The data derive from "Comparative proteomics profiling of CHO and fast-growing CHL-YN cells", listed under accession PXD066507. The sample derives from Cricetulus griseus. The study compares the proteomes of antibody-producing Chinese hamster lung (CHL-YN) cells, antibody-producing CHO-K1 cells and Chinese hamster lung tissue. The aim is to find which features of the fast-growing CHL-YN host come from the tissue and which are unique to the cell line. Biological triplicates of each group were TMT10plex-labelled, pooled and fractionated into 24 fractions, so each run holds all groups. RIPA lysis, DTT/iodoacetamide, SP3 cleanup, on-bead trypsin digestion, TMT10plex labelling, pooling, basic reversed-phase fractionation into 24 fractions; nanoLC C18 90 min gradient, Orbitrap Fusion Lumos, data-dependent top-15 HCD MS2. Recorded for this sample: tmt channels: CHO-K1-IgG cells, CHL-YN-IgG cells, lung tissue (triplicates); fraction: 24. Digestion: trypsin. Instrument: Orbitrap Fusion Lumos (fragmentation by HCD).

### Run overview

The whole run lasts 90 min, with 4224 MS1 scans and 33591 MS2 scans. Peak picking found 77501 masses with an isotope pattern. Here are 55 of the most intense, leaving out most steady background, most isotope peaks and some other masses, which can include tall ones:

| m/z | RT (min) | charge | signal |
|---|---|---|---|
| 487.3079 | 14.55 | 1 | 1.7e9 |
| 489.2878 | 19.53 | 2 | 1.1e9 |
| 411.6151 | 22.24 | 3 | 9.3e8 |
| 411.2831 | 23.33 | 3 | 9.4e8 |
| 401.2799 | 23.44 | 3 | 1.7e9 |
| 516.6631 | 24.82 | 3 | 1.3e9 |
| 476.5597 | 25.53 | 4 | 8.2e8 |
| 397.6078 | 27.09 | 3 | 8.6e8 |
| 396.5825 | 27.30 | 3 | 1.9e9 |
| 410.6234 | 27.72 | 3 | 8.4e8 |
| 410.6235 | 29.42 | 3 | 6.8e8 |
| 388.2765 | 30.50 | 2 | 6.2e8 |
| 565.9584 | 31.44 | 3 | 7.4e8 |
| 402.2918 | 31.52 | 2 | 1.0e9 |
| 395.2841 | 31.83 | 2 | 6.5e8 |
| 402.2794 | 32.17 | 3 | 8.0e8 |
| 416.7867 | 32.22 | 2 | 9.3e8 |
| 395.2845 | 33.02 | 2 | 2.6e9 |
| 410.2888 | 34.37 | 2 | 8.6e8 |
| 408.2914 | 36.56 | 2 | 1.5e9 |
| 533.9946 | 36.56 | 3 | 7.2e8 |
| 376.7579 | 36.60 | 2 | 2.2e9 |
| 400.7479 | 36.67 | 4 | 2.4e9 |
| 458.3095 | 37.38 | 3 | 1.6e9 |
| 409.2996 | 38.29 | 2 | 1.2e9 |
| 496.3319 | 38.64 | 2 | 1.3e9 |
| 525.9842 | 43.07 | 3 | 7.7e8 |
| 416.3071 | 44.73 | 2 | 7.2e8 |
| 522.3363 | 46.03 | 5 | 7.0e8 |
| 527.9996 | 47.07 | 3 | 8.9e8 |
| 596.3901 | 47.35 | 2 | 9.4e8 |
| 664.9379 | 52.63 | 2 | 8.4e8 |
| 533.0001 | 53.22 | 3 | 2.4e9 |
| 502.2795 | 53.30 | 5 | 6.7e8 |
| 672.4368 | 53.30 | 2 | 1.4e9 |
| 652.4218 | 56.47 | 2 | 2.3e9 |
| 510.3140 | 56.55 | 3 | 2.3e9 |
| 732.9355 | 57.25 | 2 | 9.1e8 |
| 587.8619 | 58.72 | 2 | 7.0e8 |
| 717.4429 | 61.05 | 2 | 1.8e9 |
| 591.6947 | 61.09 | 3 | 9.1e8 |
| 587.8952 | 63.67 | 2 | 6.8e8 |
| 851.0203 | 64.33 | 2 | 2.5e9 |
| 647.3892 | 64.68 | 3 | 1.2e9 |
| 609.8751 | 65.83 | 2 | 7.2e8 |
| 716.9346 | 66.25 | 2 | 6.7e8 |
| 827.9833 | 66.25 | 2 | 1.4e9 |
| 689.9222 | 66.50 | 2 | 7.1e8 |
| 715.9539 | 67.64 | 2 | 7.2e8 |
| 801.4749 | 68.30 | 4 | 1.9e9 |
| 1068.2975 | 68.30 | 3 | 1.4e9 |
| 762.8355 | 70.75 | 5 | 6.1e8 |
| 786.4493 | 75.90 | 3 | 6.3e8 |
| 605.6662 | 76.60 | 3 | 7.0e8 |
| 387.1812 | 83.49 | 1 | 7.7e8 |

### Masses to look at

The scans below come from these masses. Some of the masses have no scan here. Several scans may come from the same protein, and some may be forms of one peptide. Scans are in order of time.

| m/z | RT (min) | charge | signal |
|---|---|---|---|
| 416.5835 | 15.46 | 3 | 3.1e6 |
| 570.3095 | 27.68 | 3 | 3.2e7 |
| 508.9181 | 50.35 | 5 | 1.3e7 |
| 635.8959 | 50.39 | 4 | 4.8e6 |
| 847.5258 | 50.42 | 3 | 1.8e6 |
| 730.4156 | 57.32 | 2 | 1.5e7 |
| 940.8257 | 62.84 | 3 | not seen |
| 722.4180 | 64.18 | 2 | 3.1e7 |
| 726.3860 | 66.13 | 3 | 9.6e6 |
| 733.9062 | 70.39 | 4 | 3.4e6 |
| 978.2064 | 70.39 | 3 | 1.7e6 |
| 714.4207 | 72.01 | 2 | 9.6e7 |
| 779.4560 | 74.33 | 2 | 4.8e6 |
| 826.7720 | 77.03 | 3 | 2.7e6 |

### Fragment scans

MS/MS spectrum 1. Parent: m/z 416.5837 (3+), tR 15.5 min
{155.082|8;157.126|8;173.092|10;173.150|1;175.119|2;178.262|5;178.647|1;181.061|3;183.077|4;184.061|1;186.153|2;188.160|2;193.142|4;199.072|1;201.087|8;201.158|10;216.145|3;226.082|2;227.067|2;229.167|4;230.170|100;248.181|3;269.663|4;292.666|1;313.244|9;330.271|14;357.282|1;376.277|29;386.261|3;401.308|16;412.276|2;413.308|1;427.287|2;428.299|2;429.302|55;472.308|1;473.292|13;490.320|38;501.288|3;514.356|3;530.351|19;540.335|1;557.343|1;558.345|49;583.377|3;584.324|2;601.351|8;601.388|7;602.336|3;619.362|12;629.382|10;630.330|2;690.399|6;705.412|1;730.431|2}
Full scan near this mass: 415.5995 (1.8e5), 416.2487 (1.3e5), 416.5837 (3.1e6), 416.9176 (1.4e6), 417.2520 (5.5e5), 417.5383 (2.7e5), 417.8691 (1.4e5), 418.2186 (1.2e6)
Fragment matches: 173.09 [internal AE-CO], 183.08 [internal AE-H2O], 201.09 [internal AE], 230.17 [intact tag], 330.27 [a1], 376.28 [y1], 401.31 [a2], 412.28 [b2-NH3], 429.30 [b2], 472.31 [y2-H2O], 473.29 [y2-NH3], 490.32 [y2], 530.35 [a3], 540.34 [b3-H2O], 558.35 [b3], 601.35 [y3-H2O], 601.39 [a4], 602.34 [y3-NH3], 619.36 [y3], 629.38 [b4], 690.40 [y4]
Leading candidate: K(+229.16)AEAENK(+229.16) (confidence 75%); or (+229.16)-KAEAENK(+229.16) (confidence 10%)
From: ATP-dependent RNA helicase DHX30 (Dhx30, A0A8C2M596)

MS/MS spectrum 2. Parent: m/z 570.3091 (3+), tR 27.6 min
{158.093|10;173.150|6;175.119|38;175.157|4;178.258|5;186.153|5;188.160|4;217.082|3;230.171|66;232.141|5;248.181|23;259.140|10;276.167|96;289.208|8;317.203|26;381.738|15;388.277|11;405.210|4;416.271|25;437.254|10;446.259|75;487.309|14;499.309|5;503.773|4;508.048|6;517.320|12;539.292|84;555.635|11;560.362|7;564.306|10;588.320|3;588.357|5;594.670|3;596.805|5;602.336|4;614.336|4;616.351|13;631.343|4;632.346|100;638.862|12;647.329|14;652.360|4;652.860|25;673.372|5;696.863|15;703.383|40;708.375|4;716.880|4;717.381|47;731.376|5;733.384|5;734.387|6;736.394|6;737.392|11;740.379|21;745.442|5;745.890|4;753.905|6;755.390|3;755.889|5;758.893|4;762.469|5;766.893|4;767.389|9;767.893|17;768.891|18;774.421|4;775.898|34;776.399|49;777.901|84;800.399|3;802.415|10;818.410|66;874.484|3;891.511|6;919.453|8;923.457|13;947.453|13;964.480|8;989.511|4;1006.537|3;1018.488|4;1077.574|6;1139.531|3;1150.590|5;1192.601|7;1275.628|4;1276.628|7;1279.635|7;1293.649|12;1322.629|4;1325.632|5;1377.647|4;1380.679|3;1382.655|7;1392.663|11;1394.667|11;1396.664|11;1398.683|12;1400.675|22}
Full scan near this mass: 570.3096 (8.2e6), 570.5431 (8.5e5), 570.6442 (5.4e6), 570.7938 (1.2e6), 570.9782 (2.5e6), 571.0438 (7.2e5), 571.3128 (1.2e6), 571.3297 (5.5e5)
Fragment matches: 158.09 [y1-NH3], 175.12 [y1], 217.08 [internal TD], 230.17 [intact tag], 259.14 [y2-NH3], 276.17 [y2], 289.21 [a1], 317.20 [b1], 381.74 [y4++], 388.28 [a2], 405.21 [y3], 416.27 [b2], 437.25 [y5-H2O++], 446.26 [y5++], 487.31 [internal EK(+229.16)], 499.31 [b3-H2O], 503.77 [y6++], 517.32 [b3], 539.29 [y7++], 564.31 [prec-H2O+++], 588.36 [internal K(+229.16)ET], 596.81 [y8++], 602.34 [internal DEK(+229.16)], 614.34 [b4-H2O], 616.35 [internal EK(+229.16)E], 632.35 [b4], 647.33 [y9++], 652.86 [b8++], 673.37 [internal ADEK(+229.16)], 696.86 [y10++], 703.38 [b5], 708.38 [b9-H2O++], 717.38 [b9++], 731.38 [internal DEK(+229.16)E], 745.44 [y4-NH3], 758.89 [b10-H2O++], 762.47 [y4], 800.40 [b6-H2O], 818.41 [b6], 874.48 [y5-NH3], 891.51 [y5], 919.45 [a7], 947.45 [b7], 989.51 [y6-NH3], 1006.54 [y6], 1077.57 [y7], 1192.60 [y8], 1275.63 [y9-H2O], 1276.63 [y9-NH3], 1293.65 [y9]
Leading candidate: (+229.16)-SVTDADEK(+229.16)ETR (confidence 99%)
From: Signal peptide peptidase-like 2A (Sppl2a, A0A8C2LGG7)

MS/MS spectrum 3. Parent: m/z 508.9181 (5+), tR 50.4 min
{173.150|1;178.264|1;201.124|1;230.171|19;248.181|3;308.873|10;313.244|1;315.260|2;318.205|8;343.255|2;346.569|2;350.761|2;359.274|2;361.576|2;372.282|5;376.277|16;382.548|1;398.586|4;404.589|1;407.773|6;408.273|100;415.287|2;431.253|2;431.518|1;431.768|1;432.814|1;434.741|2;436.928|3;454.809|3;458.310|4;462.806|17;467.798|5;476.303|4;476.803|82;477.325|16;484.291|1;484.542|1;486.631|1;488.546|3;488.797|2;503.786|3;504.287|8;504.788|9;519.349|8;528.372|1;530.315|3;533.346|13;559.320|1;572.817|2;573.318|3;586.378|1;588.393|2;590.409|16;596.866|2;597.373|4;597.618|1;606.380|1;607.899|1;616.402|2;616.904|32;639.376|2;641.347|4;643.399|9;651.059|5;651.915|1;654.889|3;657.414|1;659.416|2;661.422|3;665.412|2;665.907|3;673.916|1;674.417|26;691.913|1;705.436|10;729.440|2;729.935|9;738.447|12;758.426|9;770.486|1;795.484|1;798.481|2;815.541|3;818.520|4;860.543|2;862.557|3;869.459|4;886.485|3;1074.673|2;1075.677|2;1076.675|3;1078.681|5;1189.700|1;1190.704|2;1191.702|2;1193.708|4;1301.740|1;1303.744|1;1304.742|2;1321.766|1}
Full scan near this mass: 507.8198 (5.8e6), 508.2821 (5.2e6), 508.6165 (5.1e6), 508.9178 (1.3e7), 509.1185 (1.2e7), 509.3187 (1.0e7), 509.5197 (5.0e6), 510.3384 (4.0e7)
Fragment matches: 230.17 [intact tag], 315.26 [a1], 318.21 [b4+++], 343.26 [b1], 350.76 [b2++], 376.28 [y1], 398.59 [b6+++], 408.27 [b3++], 415.29 [internal GK(+229.16)], 436.93 [b7+++], 467.80 [b4-H2O++], 476.80 [b4++], 477.33 [y2], 528.37 [internal GK(+229.16)L], 530.32 [internal N(+0.98)GK(+229.16)], 533.35 [b5++], 586.38 [internal K(+229.16)LD], 588.39 [y6++], 590.41 [y3], 597.37 [b6++], 607.90 [y7-H2O++], 616.90 [y7++], 643.40 [internal N(+0.98)GK(+229.16)L], 651.06 [b11+++], 654.89 [b7++], 665.41 [y8-H2O++], 665.91 [y8-NH3++], 674.42 [y8++], 705.44 [y4], 729.44 [y9-H2O++], 729.94 [y9-NH3++], 738.45 [y9++], 815.54 [b3], 818.52 [y5]
Leading candidate: (+229.16)-IK(+229.16)DHLQN(+0.98)GK(+229.16)LDLTK(+229.16) (confidence 99%)
From: Nucleolar RNA helicase 2 (LOC100774208, A0A8C2MB35)

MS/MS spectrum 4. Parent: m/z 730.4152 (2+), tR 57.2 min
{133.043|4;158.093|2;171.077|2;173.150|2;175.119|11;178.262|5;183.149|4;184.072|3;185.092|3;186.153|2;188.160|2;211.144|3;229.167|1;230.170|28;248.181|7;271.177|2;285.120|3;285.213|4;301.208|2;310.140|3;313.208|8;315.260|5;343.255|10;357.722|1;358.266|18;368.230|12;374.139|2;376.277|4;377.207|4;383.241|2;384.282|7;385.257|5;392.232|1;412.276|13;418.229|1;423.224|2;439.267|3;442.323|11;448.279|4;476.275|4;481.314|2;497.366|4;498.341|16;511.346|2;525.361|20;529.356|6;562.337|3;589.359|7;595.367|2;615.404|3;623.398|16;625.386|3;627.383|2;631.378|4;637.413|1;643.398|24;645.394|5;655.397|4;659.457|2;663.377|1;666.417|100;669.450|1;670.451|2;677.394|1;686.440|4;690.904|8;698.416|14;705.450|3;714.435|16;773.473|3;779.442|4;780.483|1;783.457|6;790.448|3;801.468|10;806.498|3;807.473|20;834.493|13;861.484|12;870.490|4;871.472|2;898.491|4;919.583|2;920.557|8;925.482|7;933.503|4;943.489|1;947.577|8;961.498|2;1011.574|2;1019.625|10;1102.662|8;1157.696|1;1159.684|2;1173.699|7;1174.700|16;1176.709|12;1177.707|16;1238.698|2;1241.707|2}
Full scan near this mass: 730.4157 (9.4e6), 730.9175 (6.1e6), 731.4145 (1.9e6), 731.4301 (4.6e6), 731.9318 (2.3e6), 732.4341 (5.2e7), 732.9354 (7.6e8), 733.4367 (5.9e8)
Fragment matches: 158.09 [y1-NH3], 175.12 [y1], 230.17 [intact tag], 271.18 [y2-NH3], 368.23 [y3-NH3], 377.21 [b1], 385.26 [y3], 412.28 [b2-CH4SO], 448.28 [a2], 476.28 [b2], 481.31 [y4-NH3], 498.34 [y4], 525.36 [b3-CH4SO], 589.36 [b3], 627.38 [y5], 698.42 [prec-CH4SO++], 807.47 [y7-CH4SO], 871.47 [y7], 898.49 [b6-CH4SO], 920.56 [y8-CH4SO], 1011.57 [b7-CH4SO], 1019.63 [y9-CH4SO]
Leading candidate: (+229.16)-M(+15.99)VLPM(+15.99)ELPIR (confidence 90%)
From: Cytochrome c oxidase subunit 2 (COX2, Q8WBA9)

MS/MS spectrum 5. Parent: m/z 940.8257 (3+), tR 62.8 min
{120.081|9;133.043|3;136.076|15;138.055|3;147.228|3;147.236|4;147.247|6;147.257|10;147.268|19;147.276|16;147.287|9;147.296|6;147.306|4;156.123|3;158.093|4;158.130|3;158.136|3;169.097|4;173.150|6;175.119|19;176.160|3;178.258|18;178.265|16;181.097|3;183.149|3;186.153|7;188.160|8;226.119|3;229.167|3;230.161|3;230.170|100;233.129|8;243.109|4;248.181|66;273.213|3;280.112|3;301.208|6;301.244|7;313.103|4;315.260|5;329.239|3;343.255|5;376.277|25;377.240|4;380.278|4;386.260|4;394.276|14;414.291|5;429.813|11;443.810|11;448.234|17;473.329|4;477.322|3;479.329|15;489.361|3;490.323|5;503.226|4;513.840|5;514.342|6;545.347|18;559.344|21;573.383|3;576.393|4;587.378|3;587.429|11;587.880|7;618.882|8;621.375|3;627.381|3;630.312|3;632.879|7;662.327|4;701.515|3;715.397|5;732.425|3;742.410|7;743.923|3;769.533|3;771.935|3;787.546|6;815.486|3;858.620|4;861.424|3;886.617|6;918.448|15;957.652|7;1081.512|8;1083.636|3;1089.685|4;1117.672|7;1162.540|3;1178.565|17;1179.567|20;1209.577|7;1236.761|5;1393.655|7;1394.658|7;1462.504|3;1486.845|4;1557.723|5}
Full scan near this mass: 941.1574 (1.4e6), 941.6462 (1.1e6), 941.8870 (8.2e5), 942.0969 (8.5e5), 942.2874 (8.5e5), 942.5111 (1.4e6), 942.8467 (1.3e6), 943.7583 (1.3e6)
Fragment matches: 120.08 [imm(F)], 133.04 [imm(C(cam))], 136.08 [imm(Y)], 158.09 [y1-NH3], 175.12 [y1], 230.17 [intact tag], 243.11 [internal GGQ], 394.28 [b3++], 443.81 [b4++], 448.23 [y3], 479.33 [b5++], 503.23 [internal PYGGQ], 559.34 [b6++], 587.43 [b1], 632.88 [b7++], 769.53 [b3-H2O], 787.55 [b3], 858.62 [a4], 861.42 [y7], 886.62 [b4], 918.45 [y8], 957.65 [b5], 1081.51 [y9], 1178.57 [y10], 1179.57 [y10 isotope], 1393.66 [y13], 1394.66 [y13 isotope]
Leading candidate: (+229.16)-K(+229.16)LSVAC(+57.02)FYGGTPYGGQIDC(+57.02)IR (confidence 99%)
From: Nucleolar RNA helicase 2 (LOC100774208, A0A8C2MB35)

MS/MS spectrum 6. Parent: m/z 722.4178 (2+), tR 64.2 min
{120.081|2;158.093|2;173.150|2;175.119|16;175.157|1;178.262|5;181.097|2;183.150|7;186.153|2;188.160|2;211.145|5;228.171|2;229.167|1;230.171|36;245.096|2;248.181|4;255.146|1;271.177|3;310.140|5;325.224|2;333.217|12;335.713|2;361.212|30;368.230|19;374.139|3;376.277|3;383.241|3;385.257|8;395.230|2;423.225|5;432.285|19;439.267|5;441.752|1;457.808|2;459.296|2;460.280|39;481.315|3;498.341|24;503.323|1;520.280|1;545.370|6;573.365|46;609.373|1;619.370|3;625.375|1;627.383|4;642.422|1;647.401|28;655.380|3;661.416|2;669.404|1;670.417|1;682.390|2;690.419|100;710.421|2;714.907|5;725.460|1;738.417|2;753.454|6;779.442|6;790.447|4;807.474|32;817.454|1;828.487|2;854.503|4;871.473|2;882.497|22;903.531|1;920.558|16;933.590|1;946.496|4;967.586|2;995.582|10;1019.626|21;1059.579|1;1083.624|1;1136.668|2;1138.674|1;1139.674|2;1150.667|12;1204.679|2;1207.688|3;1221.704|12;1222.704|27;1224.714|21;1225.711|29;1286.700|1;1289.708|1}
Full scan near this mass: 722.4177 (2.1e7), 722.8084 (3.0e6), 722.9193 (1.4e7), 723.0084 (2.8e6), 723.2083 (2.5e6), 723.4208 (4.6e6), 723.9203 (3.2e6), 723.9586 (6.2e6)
Against scan 4, this peptide measures about 15.99 Da lighter. Recurring here: scan 4's y1, y3, y4, y5 and y7. Shifted by that mass: scan 4's b1 to 361.21, b2 to 460.28, b3 to 573.37.
Fragment matches: 158.09 [y1-NH3], 175.12 [y1], 230.17 [intact tag], 271.18 [y2-NH3], 333.22 [a1], 361.21 [b1], 368.23 [y3-NH3], 374.14 [internal PM(+15.99)E], 385.26 [y3], 432.29 [a2], 460.28 [b2], 481.32 [y4-NH3], 498.34 [y4], 545.37 [a3], 573.37 [b3], 609.37 [y5-H2O], 627.38 [y5], 642.42 [a4], 670.42 [b4], 690.42 [prec-CH4SO++], 710.42 [y6-CH4SO], 753.45 [b5-CH4SO], 807.47 [y7-CH4SO], 817.45 [b5], 871.47 [y7], 882.50 [b6-CH4SO], 920.56 [y8-CH4SO], 946.50 [b6], 995.58 [b7-CH4SO], 1019.63 [y9-CH4SO], 1059.58 [b7], 1083.62 [y9]
Leading candidate: (+229.16)-MVLPM(+15.99)ELPIR (confidence 99%)
From: Cytochrome c oxidase subunit 2 (COX2, Q8WBA9)

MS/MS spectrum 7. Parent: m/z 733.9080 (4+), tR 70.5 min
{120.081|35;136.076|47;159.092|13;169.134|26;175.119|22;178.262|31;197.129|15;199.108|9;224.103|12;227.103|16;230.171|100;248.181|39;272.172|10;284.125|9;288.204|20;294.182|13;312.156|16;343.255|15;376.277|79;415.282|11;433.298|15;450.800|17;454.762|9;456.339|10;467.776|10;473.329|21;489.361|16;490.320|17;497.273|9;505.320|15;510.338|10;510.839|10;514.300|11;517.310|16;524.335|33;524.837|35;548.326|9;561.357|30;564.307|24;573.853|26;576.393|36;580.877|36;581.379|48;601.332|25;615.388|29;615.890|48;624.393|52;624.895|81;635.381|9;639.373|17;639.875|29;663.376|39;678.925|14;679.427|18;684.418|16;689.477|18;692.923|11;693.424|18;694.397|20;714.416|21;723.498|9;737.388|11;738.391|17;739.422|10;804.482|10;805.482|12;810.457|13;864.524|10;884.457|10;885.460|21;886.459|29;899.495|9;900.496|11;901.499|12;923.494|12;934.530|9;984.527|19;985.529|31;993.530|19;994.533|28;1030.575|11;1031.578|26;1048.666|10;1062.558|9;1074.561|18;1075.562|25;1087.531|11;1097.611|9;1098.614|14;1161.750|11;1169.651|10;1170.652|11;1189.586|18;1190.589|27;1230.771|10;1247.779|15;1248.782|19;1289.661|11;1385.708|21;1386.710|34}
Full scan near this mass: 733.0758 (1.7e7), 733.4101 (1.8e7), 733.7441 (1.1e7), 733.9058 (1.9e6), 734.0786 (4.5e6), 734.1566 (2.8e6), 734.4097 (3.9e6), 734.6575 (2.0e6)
Fragment matches: 120.08 [imm(F)], 136.08 [imm(Y)], 159.09 [imm(W)], 175.12 [y1], 230.17 [intact tag], 288.20 [y2], 312.16 [internal PVD], 415.28 [b3++], 450.80 [b4++], 497.27 [y4-NH3], 514.30 [y4], 524.34 [b5++], 524.84 [b5++ isotope], 580.88 [b6++], 581.38 [b6++ isotope], 601.33 [y5], 615.39 [b7-H2O++], 624.39 [b7++], 692.92 [b8++], 693.42 [b8++ isotope], 714.42 [y6], 900.50 [y7], 1074.56 [y9], 1189.59 [y10], 1247.78 [b7], 1248.78 [b7 isotope], 1385.71 [y12], 1386.71 [y12 isotope]
Leading candidate: (+229.16)-K(+229.16)IEAFLSHYPVDSSWISPELR (confidence 98%)
From: ATP-dependent RNA helicase DHX30 (Dhx30, A0A8C2M596)
Probably co-isolated: (+229.16)-FMQTFVLAPEGSVANK(+229.16), 3+, precursor 733.08. Ions: 376.28 [y1], 490.32 [y2], 561.36 [y3], 737.39 [b4], 804.48 [y6], 884.46 [b5], 1030.58 [y8]

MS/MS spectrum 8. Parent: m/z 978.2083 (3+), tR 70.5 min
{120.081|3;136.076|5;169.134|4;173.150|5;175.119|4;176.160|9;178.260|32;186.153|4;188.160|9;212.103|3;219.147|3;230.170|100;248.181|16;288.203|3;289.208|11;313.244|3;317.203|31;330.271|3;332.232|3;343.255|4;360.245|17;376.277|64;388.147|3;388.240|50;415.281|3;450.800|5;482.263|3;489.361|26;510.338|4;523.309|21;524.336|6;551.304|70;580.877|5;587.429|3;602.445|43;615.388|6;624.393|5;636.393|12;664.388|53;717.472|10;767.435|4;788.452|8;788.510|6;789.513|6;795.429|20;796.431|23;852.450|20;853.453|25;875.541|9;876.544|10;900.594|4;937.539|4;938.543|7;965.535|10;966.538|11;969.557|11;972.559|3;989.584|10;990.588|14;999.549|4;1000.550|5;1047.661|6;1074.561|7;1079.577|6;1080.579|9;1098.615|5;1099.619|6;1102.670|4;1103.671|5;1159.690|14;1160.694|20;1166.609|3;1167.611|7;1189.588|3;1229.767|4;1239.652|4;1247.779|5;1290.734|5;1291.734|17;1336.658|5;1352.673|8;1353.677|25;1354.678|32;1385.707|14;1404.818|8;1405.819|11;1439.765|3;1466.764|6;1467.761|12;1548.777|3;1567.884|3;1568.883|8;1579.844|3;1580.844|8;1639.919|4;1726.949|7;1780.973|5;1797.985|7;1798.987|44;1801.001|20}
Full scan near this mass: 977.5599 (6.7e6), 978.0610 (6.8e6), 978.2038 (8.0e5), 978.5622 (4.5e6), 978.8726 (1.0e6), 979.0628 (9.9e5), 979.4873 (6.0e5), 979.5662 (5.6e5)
Same neutral mass as scan 7, at another charge and at about the same time. The peaks in common include that scan's b6++, b7, b7++, y1, y2, y9, y10 and y12.
Fragment matches: 120.08 [imm(F)], 136.08 [imm(Y)], 175.12 [y1], 230.17 [intact tag], 288.20 [y2], 415.28 [b3++], 450.80 [b4++], 524.34 [b5++], 580.88 [b6++], 587.43 [b1], 615.39 [b7-H2O++], 624.39 [b7++], 900.59 [b4], 1047.66 [b5], 1074.56 [y9], 1189.59 [y10], 1229.77 [b7-H2O], 1247.78 [b7], 1385.71 [y12], 1548.78 [y13]
Leading candidate: (+229.16)-K(+229.16)IEAFLSHYPVDSSWISPELR (confidence 90%)
From: ATP-dependent RNA helicase DHX30 (Dhx30, A0A8C2M596)
Probably co-isolated: (+229.16)-SAYLMGLNSADLLK(+229.16), 2+, precursor 977.56. Ions: 376.28 [y1], 388.24 [b2], 489.36 [y2], 551.30 [b3], 602.45 [y3], 664.39 [b4], 717.47 [y4], 788.51 [y5], 795.43 [b5], 852.45 [b6], 875.54 [y6], 965.54 [b7], 989.58 [y7], 1079.58 [b8], 1102.67 [y8], 1159.69 [y9], 1166.61 [b9], 1290.73 [y10], 1352.67 [b11]

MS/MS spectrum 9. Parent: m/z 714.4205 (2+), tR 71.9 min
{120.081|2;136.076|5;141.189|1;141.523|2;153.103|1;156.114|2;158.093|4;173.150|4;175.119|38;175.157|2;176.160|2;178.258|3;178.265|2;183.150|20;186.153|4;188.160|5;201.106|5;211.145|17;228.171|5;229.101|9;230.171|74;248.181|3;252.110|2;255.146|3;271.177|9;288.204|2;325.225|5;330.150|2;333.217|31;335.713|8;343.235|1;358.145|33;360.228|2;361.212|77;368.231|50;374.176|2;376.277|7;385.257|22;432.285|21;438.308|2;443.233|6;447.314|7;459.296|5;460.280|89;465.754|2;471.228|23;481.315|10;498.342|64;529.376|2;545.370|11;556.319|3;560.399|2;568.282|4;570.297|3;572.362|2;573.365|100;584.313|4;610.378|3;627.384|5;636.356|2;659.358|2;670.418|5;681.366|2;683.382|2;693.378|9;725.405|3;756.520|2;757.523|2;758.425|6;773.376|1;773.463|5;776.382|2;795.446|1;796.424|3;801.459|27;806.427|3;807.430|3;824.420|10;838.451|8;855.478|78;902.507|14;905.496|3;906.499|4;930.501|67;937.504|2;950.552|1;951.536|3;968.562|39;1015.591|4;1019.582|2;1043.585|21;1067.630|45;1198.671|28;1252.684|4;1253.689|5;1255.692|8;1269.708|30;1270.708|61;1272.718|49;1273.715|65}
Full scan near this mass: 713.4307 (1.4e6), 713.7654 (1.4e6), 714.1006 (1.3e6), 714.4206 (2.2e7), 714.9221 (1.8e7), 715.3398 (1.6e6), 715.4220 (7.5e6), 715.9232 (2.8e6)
Compared with scan 6, the neutral mass is about 15.99 Da lighter. Recurring here: that scan's b1, b2, b3, b4, y1, y3, y4 and y5. Shifted by that mass: scan 6's b5 to 801.46, b6 to 930.50, b7 to 1043.59, y7 to 855.48, y9 to 1067.63.
Fragment matches: 158.09 [y1-NH3], 175.12 [y1], 183.15 [internal LP-CO], 201.11 [internal PM-CO], 211.15 [internal LP], 229.10 [internal PM], 230.17 [intact tag], 271.18 [y2-NH3], 288.20 [y2], 333.22 [a1], 358.15 [internal PME], 361.21 [b1], 368.23 [y3-NH3], 374.18 [internal MEL], 385.26 [y3], 432.29 [a2], 460.28 [b2], 471.23 [internal LPME], 481.32 [y4-NH3], 498.34 [y4], 545.37 [a3], 568.28 [internal PMELP], 573.37 [b3], 627.38 [y5], 670.42 [b4], 681.37 [internal PMELPI], 758.43 [y6], 773.46 [a5], 801.46 [b5], 838.45 [y7-NH3], 855.48 [y7], 902.51 [a6], 930.50 [b6], 950.55 [y8-H2O], 951.54 [y8-NH3], 968.56 [y8], 1015.59 [a7], 1043.59 [b7], 1067.63 [y9]
Leading candidate: (+229.16)-MVLPMELPIR (confidence 99%)
From: Cytochrome c oxidase subunit 2 (COX2, Q8WBA9)
Probably co-isolated: (+229.16)-NEVSFVIHNLPVLAK(+229.16), 3+, precursor 713.43. Ions: 376.28 [y1], 447.31 [y2], 560.40 [y3], 659.36 [b4], 756.52 [y5], 806.43 [b5], 905.50 [b6]

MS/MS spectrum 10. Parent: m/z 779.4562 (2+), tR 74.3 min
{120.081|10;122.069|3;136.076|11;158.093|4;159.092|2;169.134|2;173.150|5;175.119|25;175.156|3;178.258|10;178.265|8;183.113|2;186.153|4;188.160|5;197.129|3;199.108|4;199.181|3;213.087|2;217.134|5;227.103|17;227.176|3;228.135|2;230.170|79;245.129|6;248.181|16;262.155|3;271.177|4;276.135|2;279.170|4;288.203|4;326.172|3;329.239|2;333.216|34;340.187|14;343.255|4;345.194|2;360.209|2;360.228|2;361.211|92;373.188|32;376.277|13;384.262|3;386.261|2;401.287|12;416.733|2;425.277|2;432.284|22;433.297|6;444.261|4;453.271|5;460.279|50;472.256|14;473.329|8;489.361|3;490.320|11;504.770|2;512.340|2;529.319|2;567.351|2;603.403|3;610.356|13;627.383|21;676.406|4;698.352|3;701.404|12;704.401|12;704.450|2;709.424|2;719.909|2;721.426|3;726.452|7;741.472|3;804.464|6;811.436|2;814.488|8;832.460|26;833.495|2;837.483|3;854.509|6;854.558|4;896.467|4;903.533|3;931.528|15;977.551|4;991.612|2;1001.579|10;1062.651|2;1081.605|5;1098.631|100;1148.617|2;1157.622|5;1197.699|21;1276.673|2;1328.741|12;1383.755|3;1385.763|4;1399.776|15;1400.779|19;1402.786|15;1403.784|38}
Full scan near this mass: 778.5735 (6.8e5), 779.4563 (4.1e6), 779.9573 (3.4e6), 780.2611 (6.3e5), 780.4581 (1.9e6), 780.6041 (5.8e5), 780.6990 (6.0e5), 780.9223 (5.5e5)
Fragment matches: 120.08 [imm(F)], 158.09 [y1-NH3], 169.13 [internal VP-CO], 175.12 [y1], 197.13 [internal VP], 199.11 [internal PE-CO], 199.18 [internal IL-CO], 217.13 [internal PF-CO], 227.10 [internal PE], 227.18 [internal IL], 228.14 [internal QV], 230.17 [intact tag], 245.13 [internal PF], 271.18 [y2-NH3], 276.14 [internal FQ], 288.20 [y2], 326.17 [internal VPE], 333.22 [a1], 340.19 [internal PEI], 361.21 [b1], 373.19 [internal PFQ], 384.26 [y3-NH3], 401.29 [y3], 432.28 [a2], 453.27 [internal PEIL], 460.28 [b2], 472.26 [internal VPFQ], 610.36 [y5-NH3], 627.38 [y5], 676.41 [a4], 698.35 [internal PFQVPE], 704.40 [b4], 709.42 [y6-NH3], 726.45 [y6], 804.46 [a5], 832.46 [b5], 837.48 [y7-NH3], 854.51 [y7], 903.53 [a6], 931.53 [b6], 1001.58 [y8], 1081.61 [y9-NH3], 1098.63 [y9], 1157.62 [b8], 1197.70 [y10]
Leading candidate: (+229.16)-MVPFQVPEILR (confidence 99%)
From: ATP-dependent RNA helicase DHX30 (Dhx30, A0A8C2M596)

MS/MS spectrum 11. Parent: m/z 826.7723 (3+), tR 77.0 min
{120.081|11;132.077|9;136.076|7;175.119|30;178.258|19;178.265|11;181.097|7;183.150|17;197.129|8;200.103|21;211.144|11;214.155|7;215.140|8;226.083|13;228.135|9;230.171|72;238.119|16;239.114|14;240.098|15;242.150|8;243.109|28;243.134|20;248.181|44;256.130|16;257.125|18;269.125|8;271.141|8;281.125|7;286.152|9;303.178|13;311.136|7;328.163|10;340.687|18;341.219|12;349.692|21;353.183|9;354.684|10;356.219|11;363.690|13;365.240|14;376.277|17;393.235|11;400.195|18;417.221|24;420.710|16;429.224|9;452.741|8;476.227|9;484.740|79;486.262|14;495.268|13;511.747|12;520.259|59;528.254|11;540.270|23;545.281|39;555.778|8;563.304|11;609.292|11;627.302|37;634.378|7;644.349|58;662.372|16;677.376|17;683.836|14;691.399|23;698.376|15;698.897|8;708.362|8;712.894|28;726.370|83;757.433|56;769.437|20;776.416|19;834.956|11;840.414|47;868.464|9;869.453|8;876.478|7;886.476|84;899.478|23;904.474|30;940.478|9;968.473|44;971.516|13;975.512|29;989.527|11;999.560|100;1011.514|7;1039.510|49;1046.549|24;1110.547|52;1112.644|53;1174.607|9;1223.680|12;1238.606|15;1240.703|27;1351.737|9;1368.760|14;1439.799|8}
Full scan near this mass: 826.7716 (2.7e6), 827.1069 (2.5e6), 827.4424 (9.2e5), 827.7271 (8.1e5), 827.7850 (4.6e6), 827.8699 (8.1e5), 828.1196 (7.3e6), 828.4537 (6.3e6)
Fragment matches: 136.08 [imm(Y)], 175.12 [y1], 200.10 [internal QA], 214.16 [internal QL-CO], 215.14 [internal LE-CO], 228.14 [internal VQ], 230.17 [intact tag], 242.15 [internal QL], 243.11 [internal NQ], 243.13 [internal LE], 257.13 [internal QQ], 271.14 [internal QAA], 286.15 [y2-NH3], 303.18 [y2], 328.16 [internal AQQ], 341.22 [internal IVQ], 356.22 [internal LLE], 365.24 [a1], 393.24 [b1], 400.20 [y3-NH3], 417.22 [y3], 528.25 [y4-NH3], 540.27 [b2], 545.28 [y4], 563.30 [b3-CH4SO], 609.29 [b3-H2O], 627.30 [b3], 644.35 [y5], 662.37 [b4-CH4SO], 698.38 [a4], 708.36 [b4-H2O], 726.37 [b4], 757.43 [y6], 776.42 [b5-CH4SO], 840.41 [b5], 868.46 [y7-H2O], 869.45 [y7-NH3], 886.48 [y7], 904.47 [b6-CH4SO], 940.48 [a6], 968.47 [b6], 975.51 [b7-CH4SO], 999.56 [y8], 1011.51 [a7], 1039.51 [b7], 1046.55 [b8-CH4SO], 1110.55 [b8], 1112.64 [y9], 1174.61 [b9-CH4SO], 1223.68 [y10-NH3], 1238.61 [b9], 1240.70 [y10], 1351.74 [y11-NH3], 1368.76 [y11], 1439.80 [y12]
Leading candidate: (+229.16)-YM(+15.99)SVNQAAQQLLEIVQNQR (confidence 99%)
From: diphthine methyl ester synthase (LOC100755934, A0A9J7J6E4)

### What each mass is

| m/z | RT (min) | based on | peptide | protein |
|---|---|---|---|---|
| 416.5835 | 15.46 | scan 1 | K(+229.16)AEAENK(+229.16) (site uncertain) | Dhx30 |
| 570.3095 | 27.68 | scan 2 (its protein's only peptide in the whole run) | (+229.16)-SVTDADEK(+229.16)ETR | Sppl2a (rests on one peptide) |
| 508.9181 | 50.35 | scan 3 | (+229.16)-IK(+229.16)DHLQN(+0.98)GK(+229.16)LDLTK(+229.16) | Nucleolar RNA helicase 2 (A0A8C2MB35) |
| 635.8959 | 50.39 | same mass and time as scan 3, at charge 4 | (+229.16)-IK(+229.16)DHLQN(+0.98)GK(+229.16)LDLTK(+229.16) | Nucleolar RNA helicase 2 (A0A8C2MB35) |
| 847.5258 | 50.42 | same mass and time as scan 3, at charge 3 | (+229.16)-IK(+229.16)DHLQN(+0.98)GK(+229.16)LDLTK(+229.16) | Nucleolar RNA helicase 2 (A0A8C2MB35) |
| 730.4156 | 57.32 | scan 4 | (+229.16)-M(+15.99)VLPM(+15.99)ELPIR | COX2 |
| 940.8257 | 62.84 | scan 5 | (+229.16)-K(+229.16)LSVAC(+57.02)FYGGTPYGGQIDC(+57.02)IR | Nucleolar RNA helicase 2 (A0A8C2MB35) |
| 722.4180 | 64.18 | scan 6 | (+229.16)-MVLPM(+15.99)ELPIR | COX2 |
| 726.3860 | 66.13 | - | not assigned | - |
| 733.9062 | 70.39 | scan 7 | (+229.16)-K(+229.16)IEAFLSHYPVDSSWISPELR | Dhx30 |
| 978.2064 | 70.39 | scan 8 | (+229.16)-K(+229.16)IEAFLSHYPVDSSWISPELR | Dhx30 |
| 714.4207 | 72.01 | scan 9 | (+229.16)-MVLPMELPIR | COX2 |
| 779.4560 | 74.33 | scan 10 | (+229.16)-MVPFQVPEILR | Dhx30 |
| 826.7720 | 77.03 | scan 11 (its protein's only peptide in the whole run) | (+229.16)-YM(+15.99)SVNQAAQQLLEIVQNQR | diphthine methyl ester synthase (A0A9J7J6E4) (rests on one peptide) |

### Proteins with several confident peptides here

- Scans 1, 7, 8 and 10: 3 peptides of ATP-dependent RNA helicase DHX30 (Dhx30, A0A8C2M596). These scans cover residues 325-331, 385-405 and 831-841 of its 1222 residues.
- Scans 3 and 5: 2 peptides of Nucleolar RNA helicase 2 (LOC100774208, A0A8C2MB35). These scans cover residues 281-301 and 314-327 of its 772 residues.